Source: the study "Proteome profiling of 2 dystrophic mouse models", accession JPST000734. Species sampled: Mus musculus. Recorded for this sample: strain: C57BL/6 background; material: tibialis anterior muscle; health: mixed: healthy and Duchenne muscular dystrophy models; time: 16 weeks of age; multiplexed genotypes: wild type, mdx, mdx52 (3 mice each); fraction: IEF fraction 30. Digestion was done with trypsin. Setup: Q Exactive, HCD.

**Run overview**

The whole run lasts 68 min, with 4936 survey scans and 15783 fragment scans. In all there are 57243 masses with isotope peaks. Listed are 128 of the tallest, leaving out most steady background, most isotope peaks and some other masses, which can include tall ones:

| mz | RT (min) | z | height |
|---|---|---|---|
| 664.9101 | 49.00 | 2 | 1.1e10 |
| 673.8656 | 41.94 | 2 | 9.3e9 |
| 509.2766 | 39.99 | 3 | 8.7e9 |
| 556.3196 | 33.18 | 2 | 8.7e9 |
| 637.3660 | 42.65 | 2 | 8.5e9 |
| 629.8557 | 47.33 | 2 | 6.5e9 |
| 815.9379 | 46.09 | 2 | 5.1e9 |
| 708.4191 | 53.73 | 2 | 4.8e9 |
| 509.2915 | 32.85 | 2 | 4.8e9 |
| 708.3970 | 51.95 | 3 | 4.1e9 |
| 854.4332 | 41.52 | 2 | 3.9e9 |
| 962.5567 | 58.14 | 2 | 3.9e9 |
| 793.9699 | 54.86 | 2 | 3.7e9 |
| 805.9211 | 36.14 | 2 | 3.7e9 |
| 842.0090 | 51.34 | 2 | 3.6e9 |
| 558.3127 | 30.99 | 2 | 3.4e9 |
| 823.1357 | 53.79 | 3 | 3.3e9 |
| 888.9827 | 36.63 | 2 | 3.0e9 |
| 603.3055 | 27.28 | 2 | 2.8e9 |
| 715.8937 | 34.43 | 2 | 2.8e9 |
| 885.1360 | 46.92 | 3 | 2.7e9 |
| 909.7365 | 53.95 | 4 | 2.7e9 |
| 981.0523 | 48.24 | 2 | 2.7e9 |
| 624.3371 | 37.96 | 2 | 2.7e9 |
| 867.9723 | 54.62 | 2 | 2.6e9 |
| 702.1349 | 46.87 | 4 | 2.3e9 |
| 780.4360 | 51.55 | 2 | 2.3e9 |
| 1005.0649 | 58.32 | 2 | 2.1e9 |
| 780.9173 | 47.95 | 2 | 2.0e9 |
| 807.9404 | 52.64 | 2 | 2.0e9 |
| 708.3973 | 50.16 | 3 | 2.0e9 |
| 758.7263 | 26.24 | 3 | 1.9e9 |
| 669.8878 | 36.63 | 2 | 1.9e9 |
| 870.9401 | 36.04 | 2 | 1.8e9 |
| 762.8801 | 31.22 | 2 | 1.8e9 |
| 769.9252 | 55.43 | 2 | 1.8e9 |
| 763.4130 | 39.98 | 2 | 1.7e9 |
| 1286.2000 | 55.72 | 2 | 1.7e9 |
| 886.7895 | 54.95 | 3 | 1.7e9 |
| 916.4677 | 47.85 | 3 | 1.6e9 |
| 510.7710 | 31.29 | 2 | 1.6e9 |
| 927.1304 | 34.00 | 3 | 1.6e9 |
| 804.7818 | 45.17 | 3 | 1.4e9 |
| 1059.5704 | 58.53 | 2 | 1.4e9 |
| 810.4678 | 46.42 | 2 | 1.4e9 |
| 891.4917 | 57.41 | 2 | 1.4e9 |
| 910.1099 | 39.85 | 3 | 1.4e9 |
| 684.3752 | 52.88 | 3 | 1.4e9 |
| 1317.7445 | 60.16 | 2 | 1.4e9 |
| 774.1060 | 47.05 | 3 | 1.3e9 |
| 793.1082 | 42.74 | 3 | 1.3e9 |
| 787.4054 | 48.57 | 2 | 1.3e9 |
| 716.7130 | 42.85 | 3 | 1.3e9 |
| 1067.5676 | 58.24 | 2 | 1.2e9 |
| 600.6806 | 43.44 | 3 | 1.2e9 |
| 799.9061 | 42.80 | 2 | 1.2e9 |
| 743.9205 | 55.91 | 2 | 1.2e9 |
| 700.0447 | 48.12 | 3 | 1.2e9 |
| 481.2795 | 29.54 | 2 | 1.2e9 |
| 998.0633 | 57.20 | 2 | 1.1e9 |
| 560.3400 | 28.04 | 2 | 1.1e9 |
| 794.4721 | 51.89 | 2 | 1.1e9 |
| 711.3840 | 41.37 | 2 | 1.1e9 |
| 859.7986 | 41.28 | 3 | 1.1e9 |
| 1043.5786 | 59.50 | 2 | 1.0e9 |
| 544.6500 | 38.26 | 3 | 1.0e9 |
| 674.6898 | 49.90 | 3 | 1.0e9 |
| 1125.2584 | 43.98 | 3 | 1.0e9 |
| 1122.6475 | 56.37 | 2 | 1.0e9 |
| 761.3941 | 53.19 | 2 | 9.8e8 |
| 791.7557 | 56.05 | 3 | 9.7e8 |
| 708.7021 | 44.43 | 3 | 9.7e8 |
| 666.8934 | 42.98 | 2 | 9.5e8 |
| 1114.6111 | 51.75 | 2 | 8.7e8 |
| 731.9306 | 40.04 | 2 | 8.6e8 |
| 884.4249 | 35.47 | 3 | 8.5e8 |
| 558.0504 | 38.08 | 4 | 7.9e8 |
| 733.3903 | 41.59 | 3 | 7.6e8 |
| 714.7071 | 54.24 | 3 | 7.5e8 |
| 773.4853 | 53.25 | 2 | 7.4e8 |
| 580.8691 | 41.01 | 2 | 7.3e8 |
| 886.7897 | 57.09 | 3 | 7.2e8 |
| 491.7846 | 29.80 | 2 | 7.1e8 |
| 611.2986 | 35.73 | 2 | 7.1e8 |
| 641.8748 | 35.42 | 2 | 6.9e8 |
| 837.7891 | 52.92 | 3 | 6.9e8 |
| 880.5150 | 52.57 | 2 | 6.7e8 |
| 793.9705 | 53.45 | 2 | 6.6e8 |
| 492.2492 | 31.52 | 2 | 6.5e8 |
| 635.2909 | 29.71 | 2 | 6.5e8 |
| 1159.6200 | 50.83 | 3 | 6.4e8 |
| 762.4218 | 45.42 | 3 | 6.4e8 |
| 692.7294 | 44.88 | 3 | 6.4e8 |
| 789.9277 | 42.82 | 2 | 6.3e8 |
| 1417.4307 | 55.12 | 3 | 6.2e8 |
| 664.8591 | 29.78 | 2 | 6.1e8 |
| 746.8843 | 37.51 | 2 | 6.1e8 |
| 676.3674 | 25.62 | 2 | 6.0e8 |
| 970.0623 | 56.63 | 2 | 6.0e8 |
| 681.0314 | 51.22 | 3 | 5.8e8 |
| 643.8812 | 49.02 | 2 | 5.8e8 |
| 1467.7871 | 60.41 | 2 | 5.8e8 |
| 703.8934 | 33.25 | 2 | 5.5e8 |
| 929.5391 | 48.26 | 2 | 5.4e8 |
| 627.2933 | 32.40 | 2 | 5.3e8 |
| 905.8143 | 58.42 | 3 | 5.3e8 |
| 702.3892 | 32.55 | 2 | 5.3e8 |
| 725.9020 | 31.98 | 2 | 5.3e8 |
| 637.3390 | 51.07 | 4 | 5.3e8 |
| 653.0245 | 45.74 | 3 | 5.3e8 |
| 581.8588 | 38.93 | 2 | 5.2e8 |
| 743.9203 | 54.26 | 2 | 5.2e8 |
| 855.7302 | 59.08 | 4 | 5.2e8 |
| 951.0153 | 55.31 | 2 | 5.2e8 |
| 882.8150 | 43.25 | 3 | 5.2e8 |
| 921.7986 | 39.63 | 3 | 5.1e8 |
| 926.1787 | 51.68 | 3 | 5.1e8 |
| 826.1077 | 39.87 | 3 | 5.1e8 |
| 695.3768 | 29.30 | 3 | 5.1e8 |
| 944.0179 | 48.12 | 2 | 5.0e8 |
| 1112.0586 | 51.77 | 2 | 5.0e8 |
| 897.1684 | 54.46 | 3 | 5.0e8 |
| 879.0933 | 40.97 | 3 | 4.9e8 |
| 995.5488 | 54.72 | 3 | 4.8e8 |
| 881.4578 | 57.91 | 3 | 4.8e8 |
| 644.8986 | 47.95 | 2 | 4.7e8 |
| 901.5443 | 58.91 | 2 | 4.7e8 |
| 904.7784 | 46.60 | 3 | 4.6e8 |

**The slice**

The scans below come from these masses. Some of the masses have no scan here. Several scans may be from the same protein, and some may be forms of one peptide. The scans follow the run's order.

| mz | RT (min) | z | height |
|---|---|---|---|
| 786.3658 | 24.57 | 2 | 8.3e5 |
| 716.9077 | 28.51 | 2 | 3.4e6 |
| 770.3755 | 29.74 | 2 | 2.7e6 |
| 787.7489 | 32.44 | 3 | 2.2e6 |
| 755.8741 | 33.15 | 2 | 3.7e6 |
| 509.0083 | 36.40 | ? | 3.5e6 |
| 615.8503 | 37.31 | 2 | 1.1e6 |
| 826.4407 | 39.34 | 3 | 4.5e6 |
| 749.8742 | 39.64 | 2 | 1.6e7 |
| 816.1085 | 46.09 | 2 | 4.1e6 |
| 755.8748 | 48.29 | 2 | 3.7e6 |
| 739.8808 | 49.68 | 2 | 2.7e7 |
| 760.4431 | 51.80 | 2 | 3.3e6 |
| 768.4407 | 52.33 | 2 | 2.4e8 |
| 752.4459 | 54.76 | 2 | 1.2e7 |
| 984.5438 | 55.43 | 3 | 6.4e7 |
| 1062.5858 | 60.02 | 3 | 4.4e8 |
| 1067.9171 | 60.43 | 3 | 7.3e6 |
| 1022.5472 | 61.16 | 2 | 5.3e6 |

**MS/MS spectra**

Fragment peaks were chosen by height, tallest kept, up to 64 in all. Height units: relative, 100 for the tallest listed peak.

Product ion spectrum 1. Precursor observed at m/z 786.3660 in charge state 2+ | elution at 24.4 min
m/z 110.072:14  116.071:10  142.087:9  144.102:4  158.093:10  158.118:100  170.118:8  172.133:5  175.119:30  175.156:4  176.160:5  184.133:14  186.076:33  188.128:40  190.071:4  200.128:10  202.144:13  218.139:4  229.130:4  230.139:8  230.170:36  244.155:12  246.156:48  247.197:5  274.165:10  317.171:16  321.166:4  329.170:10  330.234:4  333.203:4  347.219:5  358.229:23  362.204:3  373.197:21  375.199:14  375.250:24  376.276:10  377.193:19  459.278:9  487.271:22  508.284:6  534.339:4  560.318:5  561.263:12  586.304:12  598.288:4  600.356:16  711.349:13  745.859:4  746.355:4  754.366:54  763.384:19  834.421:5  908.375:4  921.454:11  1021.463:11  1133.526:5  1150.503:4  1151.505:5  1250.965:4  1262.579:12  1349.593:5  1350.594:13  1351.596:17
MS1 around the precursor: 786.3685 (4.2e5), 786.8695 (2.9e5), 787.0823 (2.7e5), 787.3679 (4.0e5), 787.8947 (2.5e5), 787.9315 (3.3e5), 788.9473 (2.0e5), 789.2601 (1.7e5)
Explained peaks: 754.366 = precursor-CH4SO++, 246.156 = y(2), 230.170 = tag ion, 175.119 = y(1), 358.229 = b(1), 487.271 = b(2), 763.384 = b(4), 600.356 = b(3), 375.199 = y(3), 1262.579 = b(9)-CH4SO, 921.454 = b(6), 1021.463 = y(9)-CH4SO, 158.093 = y(1)-NH3, 459.278 = a(2), 834.421 = b(5), 1151.505 = y(10)-CH4SO 13C, 746.355 = b(4)-NH3, 908.375 = y(8)-CH4SO, 330.234 = a(1), 1150.503 = y(10)-CH4SO, 229.130 = y(2)-NH3
Best candidate: [+229.1629]-QELM[+31.9898]ASM[+15.9949]EEAR - probable
Source protein: Plectin (Plec, Q9QXS1)

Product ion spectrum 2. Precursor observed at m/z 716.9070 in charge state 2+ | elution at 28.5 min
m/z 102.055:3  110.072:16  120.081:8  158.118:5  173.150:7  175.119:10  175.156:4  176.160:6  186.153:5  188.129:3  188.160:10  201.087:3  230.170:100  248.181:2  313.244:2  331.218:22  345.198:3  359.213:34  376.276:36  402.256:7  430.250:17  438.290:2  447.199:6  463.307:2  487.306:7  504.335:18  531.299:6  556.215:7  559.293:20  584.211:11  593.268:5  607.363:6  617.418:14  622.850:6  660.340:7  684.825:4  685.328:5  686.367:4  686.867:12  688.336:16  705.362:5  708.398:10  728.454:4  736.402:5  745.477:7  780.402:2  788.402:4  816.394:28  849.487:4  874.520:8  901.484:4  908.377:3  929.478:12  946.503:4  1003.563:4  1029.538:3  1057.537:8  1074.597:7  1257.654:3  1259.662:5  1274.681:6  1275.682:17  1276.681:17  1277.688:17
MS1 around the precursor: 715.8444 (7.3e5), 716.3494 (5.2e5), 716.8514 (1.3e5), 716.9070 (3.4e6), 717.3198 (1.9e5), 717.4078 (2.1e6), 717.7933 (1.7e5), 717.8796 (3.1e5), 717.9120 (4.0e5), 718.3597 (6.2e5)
Explained peaks: 230.170 = tag ion, 376.276 = y(1), 359.213 = b(1), 816.394 = b(5), 331.218 = a(1), 559.293 = b(3), 504.335 = y(2), 430.250 = b(2), 688.336 = b(4), 617.418 = y(3), 929.478 = b(6), 708.398 = precursor-NH3++, 1057.537 = b(7), 874.520 = y(5), 1074.597 = y(7), 487.306 = y(2)-NH3, 660.340 = a(4), 745.477 = y(4), 402.256 = a(2), 531.299 = a(3), 728.454 = y(4)-NH3, 788.402 = a(5), 1003.563 = y(6), 901.484 = a(6), 1029.538 = a(7), 102.055 = imm(E), 201.087 = int AE
Best candidate: [+229.1629]-EAEEQLQK[+229.1629] - confident
Source protein: Plectin (Plec, Q9QXS1)

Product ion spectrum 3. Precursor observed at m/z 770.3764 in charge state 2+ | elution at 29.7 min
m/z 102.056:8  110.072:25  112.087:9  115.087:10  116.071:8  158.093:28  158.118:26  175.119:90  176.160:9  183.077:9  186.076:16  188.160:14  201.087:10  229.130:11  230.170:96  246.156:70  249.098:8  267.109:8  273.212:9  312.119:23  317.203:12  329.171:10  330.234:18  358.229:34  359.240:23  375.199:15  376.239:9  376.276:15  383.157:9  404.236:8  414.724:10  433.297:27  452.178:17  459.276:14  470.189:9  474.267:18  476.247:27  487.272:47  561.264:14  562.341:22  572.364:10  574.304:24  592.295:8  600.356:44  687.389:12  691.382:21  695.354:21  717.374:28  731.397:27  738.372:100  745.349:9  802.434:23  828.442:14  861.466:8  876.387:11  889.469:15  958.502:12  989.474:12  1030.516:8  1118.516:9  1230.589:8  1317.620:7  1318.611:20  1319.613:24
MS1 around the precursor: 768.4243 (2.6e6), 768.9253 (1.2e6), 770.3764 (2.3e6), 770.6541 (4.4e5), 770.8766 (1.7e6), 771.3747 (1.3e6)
Compared with scan 1, the neutral mass is about 31.98 Da lighter. Recurring here: that scan's b(1), b(2), b(3), y(1), y(2) and y(3). Moved by the same mass: that scan's b(4) to 731.397, b(5) to 802.434, b(6) to 889.469.
Explained peaks: 738.372 = precursor-CH4SO++, 230.170 = tag ion, 175.119 = y(1), 246.156 = y(2), 487.272 = b(2), 600.356 = b(3), 358.229 = b(1), 158.093 = y(1)-NH3, 731.397 = b(4), 802.434 = b(5), 330.234 = a(1), 375.199 = y(3), 889.469 = b(6), 459.276 = a(2), 989.474 = y(9)-CH4SO, 876.387 = y(8)-CH4SO, 229.130 = y(2)-NH3, 572.364 = a(3), 745.349 = y(7)-CH4SO, 112.087 = imm(R-NH3), 1118.516 = y(10)-CH4SO, 1230.589 = b(9)-CH4SO, 102.056 = imm(E), 861.466 = a(6)
Best candidate: [+229.1629]-QELMASM[+15.9949]EEAR - probable
Source protein: Plectin (Plec, Q9QXS1)

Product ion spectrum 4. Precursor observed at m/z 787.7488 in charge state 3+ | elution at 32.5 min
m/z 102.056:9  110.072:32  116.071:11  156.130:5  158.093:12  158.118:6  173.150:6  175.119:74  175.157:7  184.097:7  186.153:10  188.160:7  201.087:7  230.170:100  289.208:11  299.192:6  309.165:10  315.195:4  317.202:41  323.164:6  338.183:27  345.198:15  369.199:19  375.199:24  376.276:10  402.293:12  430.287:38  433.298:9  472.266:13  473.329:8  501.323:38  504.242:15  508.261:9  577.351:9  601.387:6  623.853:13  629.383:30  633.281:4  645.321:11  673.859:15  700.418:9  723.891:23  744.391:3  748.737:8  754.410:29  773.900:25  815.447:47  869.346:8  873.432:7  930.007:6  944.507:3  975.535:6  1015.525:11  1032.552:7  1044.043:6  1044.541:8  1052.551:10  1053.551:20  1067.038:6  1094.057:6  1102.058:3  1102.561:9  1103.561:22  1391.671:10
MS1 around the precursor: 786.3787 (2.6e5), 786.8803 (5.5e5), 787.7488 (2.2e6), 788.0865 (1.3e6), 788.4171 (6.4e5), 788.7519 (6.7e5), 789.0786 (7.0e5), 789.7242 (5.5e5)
Explained peaks: 230.170 = tag ion, 175.119 = y(1), 815.447 = b(6), 317.202 = b(1), 501.323 = b(3), 430.287 = b(2), 629.383 = b(4), 773.900 = y(10)++, 375.199 = y(3), 504.242 = y(4), 673.859 = y(8)++, 402.293 = a(2), 158.093 = y(1)-NH3, 1015.525 = b(8), 289.208 = a(1), 102.056 = imm(E), 700.418 = b(5), 473.329 = a(3), 201.087 = int AE, 601.387 = a(4), 1094.057 = b(15)++, 633.281 = y(5)
Best candidate: [+229.1629]-SLAQADAEK[+100.0160]QK[+229.1629]EEAER - probable
Source protein: Plectin (Plec, Q9QXS1)

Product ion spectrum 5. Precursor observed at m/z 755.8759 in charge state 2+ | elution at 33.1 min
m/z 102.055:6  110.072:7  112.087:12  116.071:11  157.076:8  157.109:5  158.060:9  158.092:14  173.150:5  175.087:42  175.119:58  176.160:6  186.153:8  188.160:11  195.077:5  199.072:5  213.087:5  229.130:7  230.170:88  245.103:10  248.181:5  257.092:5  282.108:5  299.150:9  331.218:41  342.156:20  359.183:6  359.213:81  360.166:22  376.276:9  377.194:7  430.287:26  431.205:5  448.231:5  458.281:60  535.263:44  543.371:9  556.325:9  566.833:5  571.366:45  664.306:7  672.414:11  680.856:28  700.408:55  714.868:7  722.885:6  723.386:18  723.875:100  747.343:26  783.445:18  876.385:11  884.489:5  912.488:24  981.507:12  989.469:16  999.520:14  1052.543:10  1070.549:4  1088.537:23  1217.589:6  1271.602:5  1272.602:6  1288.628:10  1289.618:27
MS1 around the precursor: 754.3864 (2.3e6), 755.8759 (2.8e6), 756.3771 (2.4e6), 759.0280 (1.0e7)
Explained peaks: 723.875 = precursor-CH4SO++, 230.170 = tag ion, 359.213 = b(1), 458.281 = b(2), 175.119 = y(1), 700.408 = b(4), 571.366 = b(3), 535.263 = y(4), 331.218 = a(1), 747.343 = y(6)-CH4SO, 430.287 = a(2), 912.488 = b(6)-CH4SO, 1088.537 = y(9)-CH4SO, 360.166 = y(2)-NH3, 783.445 = b(5)-CH4SO, 989.469 = y(8)-CH4SO, 158.092 = y(1)-NH3, 999.520 = b(7)-CH4SO, 112.087 = imm(R-NH3), 876.385 = y(7)-CH4SO, 672.414 = a(4), 543.371 = a(3), 664.306 = y(5), 377.194 = y(2), 102.055 = imm(E), 359.183 = y(2)-H2O, 431.205 = y(3)-NH3, 448.231 = y(3), 157.109 = y(1)-H2O
Best candidate: [+229.1629]-EVLEM[+15.9949]ESAW[+15.9949]R - probable
Source protein: Plectin (Plec, Q9QXS1)

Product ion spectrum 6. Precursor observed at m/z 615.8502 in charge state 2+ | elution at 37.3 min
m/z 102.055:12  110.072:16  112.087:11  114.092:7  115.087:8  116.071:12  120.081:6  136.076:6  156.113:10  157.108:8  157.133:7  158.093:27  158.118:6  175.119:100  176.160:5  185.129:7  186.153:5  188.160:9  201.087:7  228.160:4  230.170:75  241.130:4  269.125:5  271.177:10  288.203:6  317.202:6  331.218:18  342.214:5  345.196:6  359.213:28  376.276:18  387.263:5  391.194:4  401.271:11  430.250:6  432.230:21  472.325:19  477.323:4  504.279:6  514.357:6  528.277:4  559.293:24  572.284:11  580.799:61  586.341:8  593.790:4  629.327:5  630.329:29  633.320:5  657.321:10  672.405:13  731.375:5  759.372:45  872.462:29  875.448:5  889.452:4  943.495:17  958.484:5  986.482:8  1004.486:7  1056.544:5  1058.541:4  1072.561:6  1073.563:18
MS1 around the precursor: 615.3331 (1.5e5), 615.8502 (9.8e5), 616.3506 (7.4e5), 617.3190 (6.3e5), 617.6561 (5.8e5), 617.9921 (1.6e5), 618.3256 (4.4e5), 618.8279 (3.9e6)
Explained peaks: 175.119 = y(1), 230.170 = tag ion, 759.372 = b(5), 630.329 = b(4), 872.462 = b(6), 359.213 = b(1), 158.093 = y(1)-NH3, 559.293 = b(3), 472.325 = y(4), 331.218 = a(1), 943.495 = b(7), 672.405 = y(6), 102.055 = imm(E), 112.087 = imm(R-NH3), 271.177 = y(2)-NH3, 157.108 = y(1)-H2O, 157.133 = int LA-CO, 201.087 = int AE, 185.129 = int LA, 288.203 = y(2), 430.250 = b(2), 342.214 = y(3)-NH3, 731.375 = a(5)
Best candidate: [+229.1629]-Q[+0.9840]AEAELALR - confident
Source protein: Plectin (Plec, Q9QXS1)

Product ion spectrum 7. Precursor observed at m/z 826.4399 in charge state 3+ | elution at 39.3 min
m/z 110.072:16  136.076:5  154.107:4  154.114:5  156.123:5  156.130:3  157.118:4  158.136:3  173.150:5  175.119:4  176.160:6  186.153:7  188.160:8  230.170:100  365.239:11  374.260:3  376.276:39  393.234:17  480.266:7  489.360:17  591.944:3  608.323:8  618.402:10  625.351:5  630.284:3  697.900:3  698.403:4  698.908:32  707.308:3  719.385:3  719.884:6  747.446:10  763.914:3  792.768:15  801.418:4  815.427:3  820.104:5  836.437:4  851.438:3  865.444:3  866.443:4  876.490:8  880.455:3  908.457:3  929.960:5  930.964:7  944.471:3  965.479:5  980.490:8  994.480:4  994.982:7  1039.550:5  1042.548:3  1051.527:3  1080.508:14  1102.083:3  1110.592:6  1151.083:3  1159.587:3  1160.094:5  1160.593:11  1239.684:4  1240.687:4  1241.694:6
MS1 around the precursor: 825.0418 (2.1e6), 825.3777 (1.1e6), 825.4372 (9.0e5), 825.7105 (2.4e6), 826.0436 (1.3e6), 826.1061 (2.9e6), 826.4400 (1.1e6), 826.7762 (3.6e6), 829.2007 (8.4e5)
Explained peaks: 230.170 = tag ion, 376.276 = y(1), 698.908 = y(7)++, 489.360 = y(2), 393.234 = b(1), 365.239 = a(1), 618.402 = y(3), 747.446 = y(4), 876.490 = y(5), 994.982 = b(11)++, 480.266 = b(2), 719.884 = b(7)++, 1039.550 = y(6), 136.076 = imm(Y), 801.418 = b(8)++, 1051.527 = b(12)++
Best candidate: [+229.1629]-YSEK[+100.0160]EDK[+229.1629]YEEEIK[+229.1629] - likely
Source protein: Tropomyosin alpha-4 chain (Tpm4, Q6IRU2), if the peptide is right

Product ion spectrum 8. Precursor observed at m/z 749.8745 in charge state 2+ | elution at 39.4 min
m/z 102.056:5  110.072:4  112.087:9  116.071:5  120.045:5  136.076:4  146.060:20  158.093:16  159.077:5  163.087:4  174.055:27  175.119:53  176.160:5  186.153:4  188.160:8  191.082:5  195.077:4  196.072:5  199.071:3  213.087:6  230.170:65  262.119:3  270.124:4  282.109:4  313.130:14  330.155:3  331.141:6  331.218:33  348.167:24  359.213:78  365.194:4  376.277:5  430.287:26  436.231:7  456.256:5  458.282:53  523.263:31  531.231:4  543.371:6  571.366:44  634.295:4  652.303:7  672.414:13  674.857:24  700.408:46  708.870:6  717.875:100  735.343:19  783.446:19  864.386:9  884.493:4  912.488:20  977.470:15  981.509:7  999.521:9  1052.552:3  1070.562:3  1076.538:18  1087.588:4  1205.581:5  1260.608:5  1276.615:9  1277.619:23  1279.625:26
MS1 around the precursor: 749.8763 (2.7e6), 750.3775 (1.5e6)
Against scan 5, this peptide measures about 12.00 Da lighter. Shared peaks include that scan's b(1), b(2), b(3), b(4) and y(1). Shifted by that mass: that scan's y(2) to 365.194, y(3) to 436.231, y(4) to 523.263, y(5) to 652.303.
Explained peaks: 717.875 = precursor-CH4SO++, 359.213 = b(1), 230.170 = tag ion, 458.282 = b(2), 175.119 = y(1), 700.408 = b(4), 571.366 = b(3), 331.218 = a(1), 523.263 = y(4), 430.287 = a(2), 348.167 = y(2)-NH3, 912.488 = b(6)-CH4SO, 783.446 = b(5)-CH4SO, 735.343 = y(6)-CH4SO, 1076.538 = y(9)-CH4SO, 158.093 = y(1)-NH3, 977.470 = y(8)-CH4SO, 672.414 = a(4), 864.386 = y(7)-CH4SO, 999.521 = b(7)-CH4SO, 112.087 = imm(R-NH3), 436.231 = y(3), 652.303 = y(5), 543.371 = a(3), 159.077 = int SA, 102.056 = imm(E), 634.295 = y(5)-H2O, 365.194 = y(2), 262.119 = int AW[+3.9949], 1070.562 = b(8)-CH4SO
Best candidate: [+229.1629]-EVLEM[+15.9949]ESAW[+3.9949]R - probable
Source protein: Plectin (Plec, Q9QXS1)

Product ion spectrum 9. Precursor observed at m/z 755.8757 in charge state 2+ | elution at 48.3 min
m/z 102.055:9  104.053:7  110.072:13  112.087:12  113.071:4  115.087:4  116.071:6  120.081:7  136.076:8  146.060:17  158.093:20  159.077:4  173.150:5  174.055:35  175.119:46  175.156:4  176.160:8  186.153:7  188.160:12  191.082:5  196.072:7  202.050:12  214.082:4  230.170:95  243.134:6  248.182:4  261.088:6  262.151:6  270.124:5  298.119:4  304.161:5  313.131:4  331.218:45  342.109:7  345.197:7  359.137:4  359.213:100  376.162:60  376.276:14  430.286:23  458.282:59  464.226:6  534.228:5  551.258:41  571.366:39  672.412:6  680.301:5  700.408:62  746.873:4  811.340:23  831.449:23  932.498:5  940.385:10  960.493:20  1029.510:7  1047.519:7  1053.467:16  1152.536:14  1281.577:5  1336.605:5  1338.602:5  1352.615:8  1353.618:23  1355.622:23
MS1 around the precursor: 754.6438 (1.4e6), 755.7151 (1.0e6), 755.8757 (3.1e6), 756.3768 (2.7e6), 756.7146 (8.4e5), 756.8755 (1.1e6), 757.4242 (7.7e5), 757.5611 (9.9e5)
Same precursor as scan 5, but 15 min later. A modification may sit on another residue here, which would move the fragments between the two sites. Shared peaks include that scan's b(1), b(2), b(3), b(4) and y(1).
Explained peaks: 359.213 = b(1), 230.170 = tag ion, 700.408 = b(4), 376.162 = y(2)-NH3, 458.282 = b(2), 175.119 = y(1), 331.218 = a(1), 551.258 = y(4), 571.366 = b(3), 811.340 = y(6), 430.286 = a(2), 831.449 = b(5), 158.093 = y(1)-NH3, 960.493 = b(6), 1053.467 = y(8), 1152.536 = y(9), 112.087 = imm(R-NH3), 940.385 = y(7), 102.055 = imm(E), 104.053 = imm(M), 1047.519 = b(7), 1029.510 = b(7)-H2O, 672.412 = a(4), 464.226 = y(3), 261.088 = int EM, 243.134 = int LE, 534.228 = y(4)-NH3, 680.301 = y(5), 932.498 = a(6), 746.873 = precursor-H2O++, 159.077 = int SA
Best candidate: [+229.1629]-EVLEMESAW[+31.9898]R - probable
Source protein: Plectin (Plec, Q9QXS1)

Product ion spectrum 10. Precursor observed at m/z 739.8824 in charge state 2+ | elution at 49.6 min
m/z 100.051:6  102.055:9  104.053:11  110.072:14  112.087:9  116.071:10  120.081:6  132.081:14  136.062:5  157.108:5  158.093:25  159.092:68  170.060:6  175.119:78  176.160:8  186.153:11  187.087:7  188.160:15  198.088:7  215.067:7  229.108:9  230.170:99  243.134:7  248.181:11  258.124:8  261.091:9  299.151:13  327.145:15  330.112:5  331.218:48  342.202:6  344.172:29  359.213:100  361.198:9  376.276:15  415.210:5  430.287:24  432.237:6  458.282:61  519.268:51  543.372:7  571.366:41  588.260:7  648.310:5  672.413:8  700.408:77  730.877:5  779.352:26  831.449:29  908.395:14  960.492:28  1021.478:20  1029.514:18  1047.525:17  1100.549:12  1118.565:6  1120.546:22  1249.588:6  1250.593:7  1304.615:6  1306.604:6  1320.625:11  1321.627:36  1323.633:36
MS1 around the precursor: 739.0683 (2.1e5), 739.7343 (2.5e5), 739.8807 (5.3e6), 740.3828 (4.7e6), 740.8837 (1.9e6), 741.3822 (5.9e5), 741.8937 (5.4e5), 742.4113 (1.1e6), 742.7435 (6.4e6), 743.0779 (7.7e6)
Compared with scan 9, the neutral mass is about 31.99 Da lighter. Shared peaks include scan 9's b(1), b(2), b(3), b(4), b(5), b(6), b(7) and y(1). Moved by the same mass: scan 9's y(3) to 432.237, y(4) to 519.268, y(5) to 648.310, y(6) to 779.352, y(7) to 908.395.
Explained peaks: 359.213 = b(1), 230.170 = tag ion, 175.119 = y(1), 700.408 = b(4), 159.092 = imm(W), 458.282 = b(2), 519.268 = y(4), 331.218 = a(1), 571.366 = b(3), 344.172 = y(2)-NH3, 831.449 = b(5), 960.492 = b(6), 779.352 = y(6), 158.093 = y(1)-NH3, 430.287 = a(2), 1120.546 = y(9), 1021.478 = y(8), 1029.514 = b(7)-H2O, 1047.525 = b(7), 908.395 = y(7), 1100.549 = b(8)-H2O, 104.053 = imm(M), 261.091 = int EM, 361.198 = y(2), 102.055 = imm(E), 112.087 = imm(R-NH3), 258.124 = int AW, 672.413 = a(4), 243.134 = int LE, 543.372 = a(3), 342.202 = int VLE, 432.237 = y(3), 1118.565 = b(8), 415.210 = y(3)-NH3, 730.877 = precursor-H2O++, 157.108 = y(1)-H2O, 648.310 = y(5)
Best candidate: [+229.1629]-EVLEMESAWR - confident
Source protein: Plectin (Plec, Q9QXS1)

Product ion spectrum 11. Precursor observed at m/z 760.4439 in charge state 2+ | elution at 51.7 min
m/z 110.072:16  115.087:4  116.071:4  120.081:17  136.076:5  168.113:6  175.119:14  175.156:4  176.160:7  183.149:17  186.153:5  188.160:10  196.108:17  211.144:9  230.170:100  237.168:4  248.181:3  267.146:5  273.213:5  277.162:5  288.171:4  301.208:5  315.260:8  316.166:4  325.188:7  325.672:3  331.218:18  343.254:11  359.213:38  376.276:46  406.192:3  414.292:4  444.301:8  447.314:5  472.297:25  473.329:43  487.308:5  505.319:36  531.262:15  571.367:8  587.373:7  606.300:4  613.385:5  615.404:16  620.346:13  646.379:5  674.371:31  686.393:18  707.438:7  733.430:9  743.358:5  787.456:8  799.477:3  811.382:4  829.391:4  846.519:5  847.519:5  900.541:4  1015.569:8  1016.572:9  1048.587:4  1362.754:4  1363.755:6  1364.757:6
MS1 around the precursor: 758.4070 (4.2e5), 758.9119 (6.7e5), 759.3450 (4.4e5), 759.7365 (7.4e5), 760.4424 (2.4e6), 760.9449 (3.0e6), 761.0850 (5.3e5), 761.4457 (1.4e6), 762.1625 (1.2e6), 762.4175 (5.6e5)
Explained peaks: 230.170 = tag ion, 376.276 = y(1), 359.213 = b(1), 505.319 = y(2), 674.371 = b(3), 472.297 = b(2), 331.218 = a(1), 620.346 = y(3), 1016.572 = b(6) 13C, 733.430 = y(4), 787.456 = b(4), 1015.569 = b(6), 444.301 = a(2), 487.308 = y(2)-H2O, 847.519 = y(5) 13C, 646.379 = a(3), 846.519 = y(5), 900.541 = b(5), 1048.587 = y(6)
Best candidate: [+229.1629]-ELW[+15.9949]IIDEK[+229.1629] - probable
Source protein: Electron transfer flavoprotein-ubiquinone oxidoreductase, mitochondrial (Etfdh, Q921G7)

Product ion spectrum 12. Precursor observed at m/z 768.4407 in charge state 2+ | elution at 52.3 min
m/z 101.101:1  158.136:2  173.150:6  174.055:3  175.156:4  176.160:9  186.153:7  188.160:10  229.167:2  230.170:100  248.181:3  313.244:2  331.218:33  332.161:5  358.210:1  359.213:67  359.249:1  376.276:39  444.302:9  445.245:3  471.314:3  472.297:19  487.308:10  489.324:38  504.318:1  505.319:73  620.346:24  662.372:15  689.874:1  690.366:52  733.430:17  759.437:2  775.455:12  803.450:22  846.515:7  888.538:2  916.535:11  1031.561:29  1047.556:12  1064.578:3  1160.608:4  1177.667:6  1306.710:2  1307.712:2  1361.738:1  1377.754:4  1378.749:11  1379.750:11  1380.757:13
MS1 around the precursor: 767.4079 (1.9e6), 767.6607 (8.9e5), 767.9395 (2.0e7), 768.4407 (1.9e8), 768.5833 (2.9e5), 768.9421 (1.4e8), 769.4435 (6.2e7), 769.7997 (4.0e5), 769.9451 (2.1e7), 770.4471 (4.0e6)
Against scan 11, the neutral mass is about 15.99 Da heavier. Recurring here: scan 11's b(1), b(2), y(1), y(2), y(3), y(4) and y(5). Moved by the same mass: that scan's b(3) to 690.366, b(4) to 803.450, b(5) to 916.535, b(6) to 1031.561, y(6) to 1064.578.
Explained peaks: 230.170 = tag ion, 505.319 = y(2), 359.213 = b(1), 690.366 = b(3), 376.276 = y(1), 331.218 = a(1), 1031.561 = b(6), 620.346 = y(3), 803.450 = b(4), 472.297 = b(2), 733.430 = y(4), 662.372 = a(3), 1047.556 = y(6)-NH3, 775.455 = a(4), 916.535 = b(5), 487.308 = y(2)-H2O, 444.302 = a(2), 846.515 = y(5), 1177.667 = y(7), 332.161 = int LW[+31.9898], 1160.608 = b(7), 1064.578 = y(6), 445.245 = int LW[+31.9898]I, 888.538 = a(5), 759.437 = precursor-H2O++, 358.210 = y(4)-H2O++, 359.249 = y(1)-NH3
Best candidate: [+229.1629]-ELW[+31.9898]IIDEK[+229.1629] - probable
Source protein: Electron transfer flavoprotein-ubiquinone oxidoreductase, mitochondrial (Etfdh, Q921G7)

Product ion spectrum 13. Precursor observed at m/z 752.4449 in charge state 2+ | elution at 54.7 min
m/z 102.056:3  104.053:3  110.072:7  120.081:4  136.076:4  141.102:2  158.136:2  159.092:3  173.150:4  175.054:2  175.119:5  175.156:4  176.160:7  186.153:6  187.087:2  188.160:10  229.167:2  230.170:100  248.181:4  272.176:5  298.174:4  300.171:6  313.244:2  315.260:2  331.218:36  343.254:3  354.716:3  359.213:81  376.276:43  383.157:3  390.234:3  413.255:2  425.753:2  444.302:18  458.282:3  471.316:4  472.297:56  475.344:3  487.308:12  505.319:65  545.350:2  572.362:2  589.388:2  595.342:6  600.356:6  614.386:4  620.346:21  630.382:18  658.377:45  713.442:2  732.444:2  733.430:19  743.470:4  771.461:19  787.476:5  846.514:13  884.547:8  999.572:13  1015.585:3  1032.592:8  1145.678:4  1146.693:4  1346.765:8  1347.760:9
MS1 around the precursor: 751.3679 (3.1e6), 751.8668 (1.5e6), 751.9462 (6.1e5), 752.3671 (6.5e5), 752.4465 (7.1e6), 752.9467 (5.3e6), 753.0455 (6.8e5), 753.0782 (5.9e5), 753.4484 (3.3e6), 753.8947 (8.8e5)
Relative to scan 11, the neutral mass is about 16.00 Da lighter. The peaks in common include that scan's b(1), b(2), y(1), y(2), y(3), y(4) and y(5). Shifted by that mass: that scan's b(3) to 658.377, b(4) to 771.461, b(5) to 884.547, b(6) to 999.572, y(6) to 1032.592.
Explained peaks: 230.170 = tag ion, 359.213 = b(1), 505.319 = y(2), 472.297 = b(2), 658.377 = b(3), 376.276 = y(1), 331.218 = a(1), 620.346 = y(3), 733.430 = y(4), 771.461 = b(4), 444.302 = a(2), 630.382 = a(3), 846.514 = y(5), 999.572 = b(6), 487.308 = y(2)-H2O, 1032.592 = y(6), 884.547 = b(5), 300.171 = int LW, 272.176 = int LW-CO, 743.470 = a(4), 1145.678 = y(7), 102.056 = imm(E), 159.092 = imm(W), 413.255 = int LWI
Best candidate: [+229.1629]-ELWIIDEK[+229.1629] - confident
Source protein: Electron transfer flavoprotein-ubiquinone oxidoreductase, mitochondrial (Etfdh, Q921G7)

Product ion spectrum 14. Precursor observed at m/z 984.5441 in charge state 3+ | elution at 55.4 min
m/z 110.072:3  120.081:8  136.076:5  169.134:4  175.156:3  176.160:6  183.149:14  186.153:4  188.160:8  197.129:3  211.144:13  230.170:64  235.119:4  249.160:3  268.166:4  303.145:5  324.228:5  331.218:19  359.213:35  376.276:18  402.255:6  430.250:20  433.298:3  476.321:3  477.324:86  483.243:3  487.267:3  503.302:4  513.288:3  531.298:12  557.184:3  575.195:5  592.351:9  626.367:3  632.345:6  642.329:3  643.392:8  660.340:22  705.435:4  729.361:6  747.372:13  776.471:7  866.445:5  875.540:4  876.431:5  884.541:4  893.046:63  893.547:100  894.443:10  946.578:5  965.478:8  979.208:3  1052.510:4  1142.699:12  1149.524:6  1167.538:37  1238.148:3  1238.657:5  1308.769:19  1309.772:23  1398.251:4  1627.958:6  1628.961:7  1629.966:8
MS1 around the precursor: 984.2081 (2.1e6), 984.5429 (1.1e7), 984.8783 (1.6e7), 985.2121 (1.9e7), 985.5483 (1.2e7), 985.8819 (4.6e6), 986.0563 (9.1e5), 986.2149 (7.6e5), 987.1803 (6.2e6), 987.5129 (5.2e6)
Explained peaks: 893.547 = y(14)++ 13C, 477.324 = y(2), 230.170 = tag ion, 893.046 = y(14)++, 1167.538 = b(9), 359.213 = b(1), 660.340 = b(4), 430.250 = b(2), 331.218 = a(1), 376.276 = y(1), 183.149 = int PI-CO, 747.372 = b(5), 211.144 = int PI, 531.298 = b(3), 1142.699 = y(9), 894.443 = b(6), 592.351 = y(3), 120.081 = imm(F), 965.478 = b(7), 643.392 = int PILYR, 776.471 = y(5), 729.361 = b(5)-H2O, 402.255 = a(2), 1149.524 = b(9)-H2O, 632.345 = a(4), 866.445 = a(6), 946.578 = y(7), 876.431 = b(6)-H2O, 324.228 = int PIL, 1238.657 = b(21)++ 13C, 136.076 = imm(Y), 884.541 = y(14)-NH3++, 705.435 = y(4), 875.540 = y(6), 169.134 = int PV-CO, 268.166 = int PVA, 1052.510 = b(8), 503.302 = a(3), 197.129 = int PV, 513.288 = b(3)-H2O, 642.329 = b(4)-H2O, 1238.148 = b(21)++
Best candidate: [+229.1629]-EATESFASDPILYRPVAVALDTK[+229.1629] - confident
Source protein: Pyruvate kinase PKM (Pkm, P52480)

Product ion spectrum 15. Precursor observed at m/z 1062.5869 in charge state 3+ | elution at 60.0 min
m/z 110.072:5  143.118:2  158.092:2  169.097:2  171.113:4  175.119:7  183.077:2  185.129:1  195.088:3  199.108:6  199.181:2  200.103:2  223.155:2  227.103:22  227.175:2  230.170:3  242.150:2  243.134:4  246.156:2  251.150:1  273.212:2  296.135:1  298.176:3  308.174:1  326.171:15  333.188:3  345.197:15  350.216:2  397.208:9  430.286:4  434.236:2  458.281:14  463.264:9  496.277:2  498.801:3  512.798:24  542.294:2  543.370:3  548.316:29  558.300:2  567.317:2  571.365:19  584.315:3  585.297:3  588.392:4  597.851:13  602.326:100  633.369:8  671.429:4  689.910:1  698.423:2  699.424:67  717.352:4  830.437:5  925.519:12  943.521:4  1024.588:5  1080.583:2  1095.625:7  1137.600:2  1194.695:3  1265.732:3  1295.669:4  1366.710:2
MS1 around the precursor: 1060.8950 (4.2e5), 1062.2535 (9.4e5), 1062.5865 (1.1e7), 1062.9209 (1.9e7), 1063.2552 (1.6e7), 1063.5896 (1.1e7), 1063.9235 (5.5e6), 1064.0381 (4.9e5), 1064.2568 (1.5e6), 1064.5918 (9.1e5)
Explained peaks: 602.326 = y(6), 699.424 = b(4), 227.103 = int PE, 571.365 = b(3), 345.197 = b(1), 326.171 = int PEV, 458.281 = b(2), 925.519 = b(6), 463.264 = y(9)-H2O++, 397.208 = int PEVA, 175.119 = y(1), 1095.625 = b(8), 199.108 = int PE-CO, 830.437 = y(8), 1024.588 = b(7), 110.072 = imm(H), 671.429 = a(4), 430.286 = a(2), 943.521 = y(9), 243.134 = int LE, 171.113 = int VA, 717.352 = y(7), 1295.669 = y(13), 1265.732 = b(10), 585.297 = y(6)-NH3, 584.315 = y(6)-H2O, 1194.695 = b(9), 195.088 = int GH, 230.170 = tag ion, 543.370 = a(3), 333.188 = y(3), 1366.710 = y(14), 242.150 = int LQ, 567.317 = int PEVAVA, 199.181 = int LL-CO, 223.155 = int HI-CO, 434.236 = y(4), 169.097 = int PA, 1137.600 = y(11), 158.092 = y(1)-NH3, 143.118 = int VA-CO, 496.277 = int PEVAV, 227.175 = int LL, 200.103 = int AQ, 1080.583 = y(10), 246.156 = y(2), 251.150 = int HI, 185.129 = int AL, 308.174 = int GHI, 296.135 = int TGH
Best candidate: [+229.1629]-DLLQPEVAVALLEAQAGTGHIIDPATSAR - confident
Source protein: Plectin (Plec, Q9QXS1)

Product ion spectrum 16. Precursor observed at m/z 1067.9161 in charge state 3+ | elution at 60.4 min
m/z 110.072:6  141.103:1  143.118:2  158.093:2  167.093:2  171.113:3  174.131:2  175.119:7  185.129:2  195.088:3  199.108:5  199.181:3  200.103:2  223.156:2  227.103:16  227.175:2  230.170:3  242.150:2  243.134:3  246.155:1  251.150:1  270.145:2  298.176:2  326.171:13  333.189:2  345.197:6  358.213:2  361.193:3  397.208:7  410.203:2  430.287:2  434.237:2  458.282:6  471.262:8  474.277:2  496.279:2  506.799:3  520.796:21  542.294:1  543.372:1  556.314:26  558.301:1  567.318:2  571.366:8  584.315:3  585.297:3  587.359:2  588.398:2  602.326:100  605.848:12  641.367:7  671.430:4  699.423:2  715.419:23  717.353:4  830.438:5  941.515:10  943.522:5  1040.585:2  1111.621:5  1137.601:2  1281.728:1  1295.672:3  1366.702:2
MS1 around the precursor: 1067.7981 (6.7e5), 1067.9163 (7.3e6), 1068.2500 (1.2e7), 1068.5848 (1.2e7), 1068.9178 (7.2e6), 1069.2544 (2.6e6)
Explained peaks: 602.326 = y(6), 326.171 = int IDP, 941.515 = b(6), 571.366 = b(3), 397.208 = int IDPA, 175.119 = y(1), 110.072 = imm(H), 458.282 = b(2), 345.197 = b(1), 943.522 = y(9), 830.438 = y(8), 1111.621 = b(8), 671.430 = a(4), 717.353 = y(7), 584.315 = y(6)-H2O, 585.297 = y(6)-NH3, 243.134 = int LE, 1295.672 = y(13), 230.170 = tag ion, 171.113 = int VA, 199.181 = int LL-CO, 195.088 = int GH, 699.423 = b(4), 242.150 = int LQ, 1040.585 = b(7), 1137.601 = y(11), 434.237 = y(4), 223.156 = int HI-CO, 143.118 = int VA-CO, 270.145 = int PAT, 1366.702 = y(14), 333.189 = y(3), 158.093 = y(1)-NH3, 227.175 = int LL, 185.129 = int AL, 430.287 = a(2), 200.103 = int AQ, 167.093 = int GH-CO, 246.155 = y(2), 251.150 = int HI, 1281.728 = b(10), 543.372 = a(3)
Best candidate: [+229.1629]-DLLQP[+15.9949]EVAVALLEAQAGTGHIIDPATSAR - possible
Source protein: Plectin (Plec, Q9QXS1), if the peptide is right

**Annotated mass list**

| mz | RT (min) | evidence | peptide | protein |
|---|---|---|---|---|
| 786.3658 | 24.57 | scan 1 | [+229.1629]-QELM[+31.9898]ASM[+15.9949]EEAR | Plec |
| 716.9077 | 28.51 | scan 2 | [+229.1629]-EAEEQLQK[+229.1629] | Plec |
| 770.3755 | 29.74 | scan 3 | [+229.1629]-QELMASM[+15.9949]EEAR | Plec |
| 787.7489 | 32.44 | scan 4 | [+229.1629]-SLAQADAEK[+100.0160]QK[+229.1629]EEAER | Plec |
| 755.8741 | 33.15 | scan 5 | [+229.1629]-EVLEM[+15.9949]ESAW[+15.9949]R | Plec |
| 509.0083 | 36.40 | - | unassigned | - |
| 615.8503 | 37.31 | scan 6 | [+229.1629]-Q[+0.9840]AEAELALR | Plec |
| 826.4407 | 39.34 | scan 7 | [+229.1629]-YSEK[+100.0160]EDK[+229.1629]YEEEIK[+229.1629] (uncertain) | Tpm4, if the peptide is right |
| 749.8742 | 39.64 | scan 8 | [+229.1629]-EVLEM[+15.9949]ESAW[+3.9949]R | Plec |
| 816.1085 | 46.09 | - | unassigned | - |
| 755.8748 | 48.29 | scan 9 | [+229.1629]-EVLEMESAW[+31.9898]R | Plec |
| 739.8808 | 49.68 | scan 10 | [+229.1629]-EVLEMESAWR | Plec |
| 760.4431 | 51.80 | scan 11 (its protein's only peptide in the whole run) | [+229.1629]-ELW[+15.9949]IIDEK[+229.1629] | Etfdh (rests on one peptide) |
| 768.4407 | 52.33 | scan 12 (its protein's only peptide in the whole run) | [+229.1629]-ELW[+31.9898]IIDEK[+229.1629] | Etfdh (rests on one peptide) |
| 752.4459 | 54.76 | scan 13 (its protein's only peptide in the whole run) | [+229.1629]-ELWIIDEK[+229.1629] | Etfdh (rests on one peptide) |
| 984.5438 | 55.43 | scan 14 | [+229.1629]-EATESFASDPILYRPVAVALDTK[+229.1629] | Pkm |
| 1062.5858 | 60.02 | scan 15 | [+229.1629]-DLLQPEVAVALLEAQAGTGHIIDPATSAR | Plec |
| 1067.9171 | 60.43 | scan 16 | [+229.1629]-DLLQP[+15.9949]EVAVALLEAQAGTGHIIDPATSAR (only a guess) | Plec, if the peptide is right |
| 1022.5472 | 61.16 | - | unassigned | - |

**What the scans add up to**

- Scans 1, 2, 3, 4, 5, 6, 8, 9, 10 and 15: 6 peptides of Plectin (Plec, Q9QXS1). These scans cover residues 878-885, 1657-1665, 1801-1816, 2691-2701, 3191-3219 and 3819-3828 of its 4691 residues. Scan 16 may belong here too.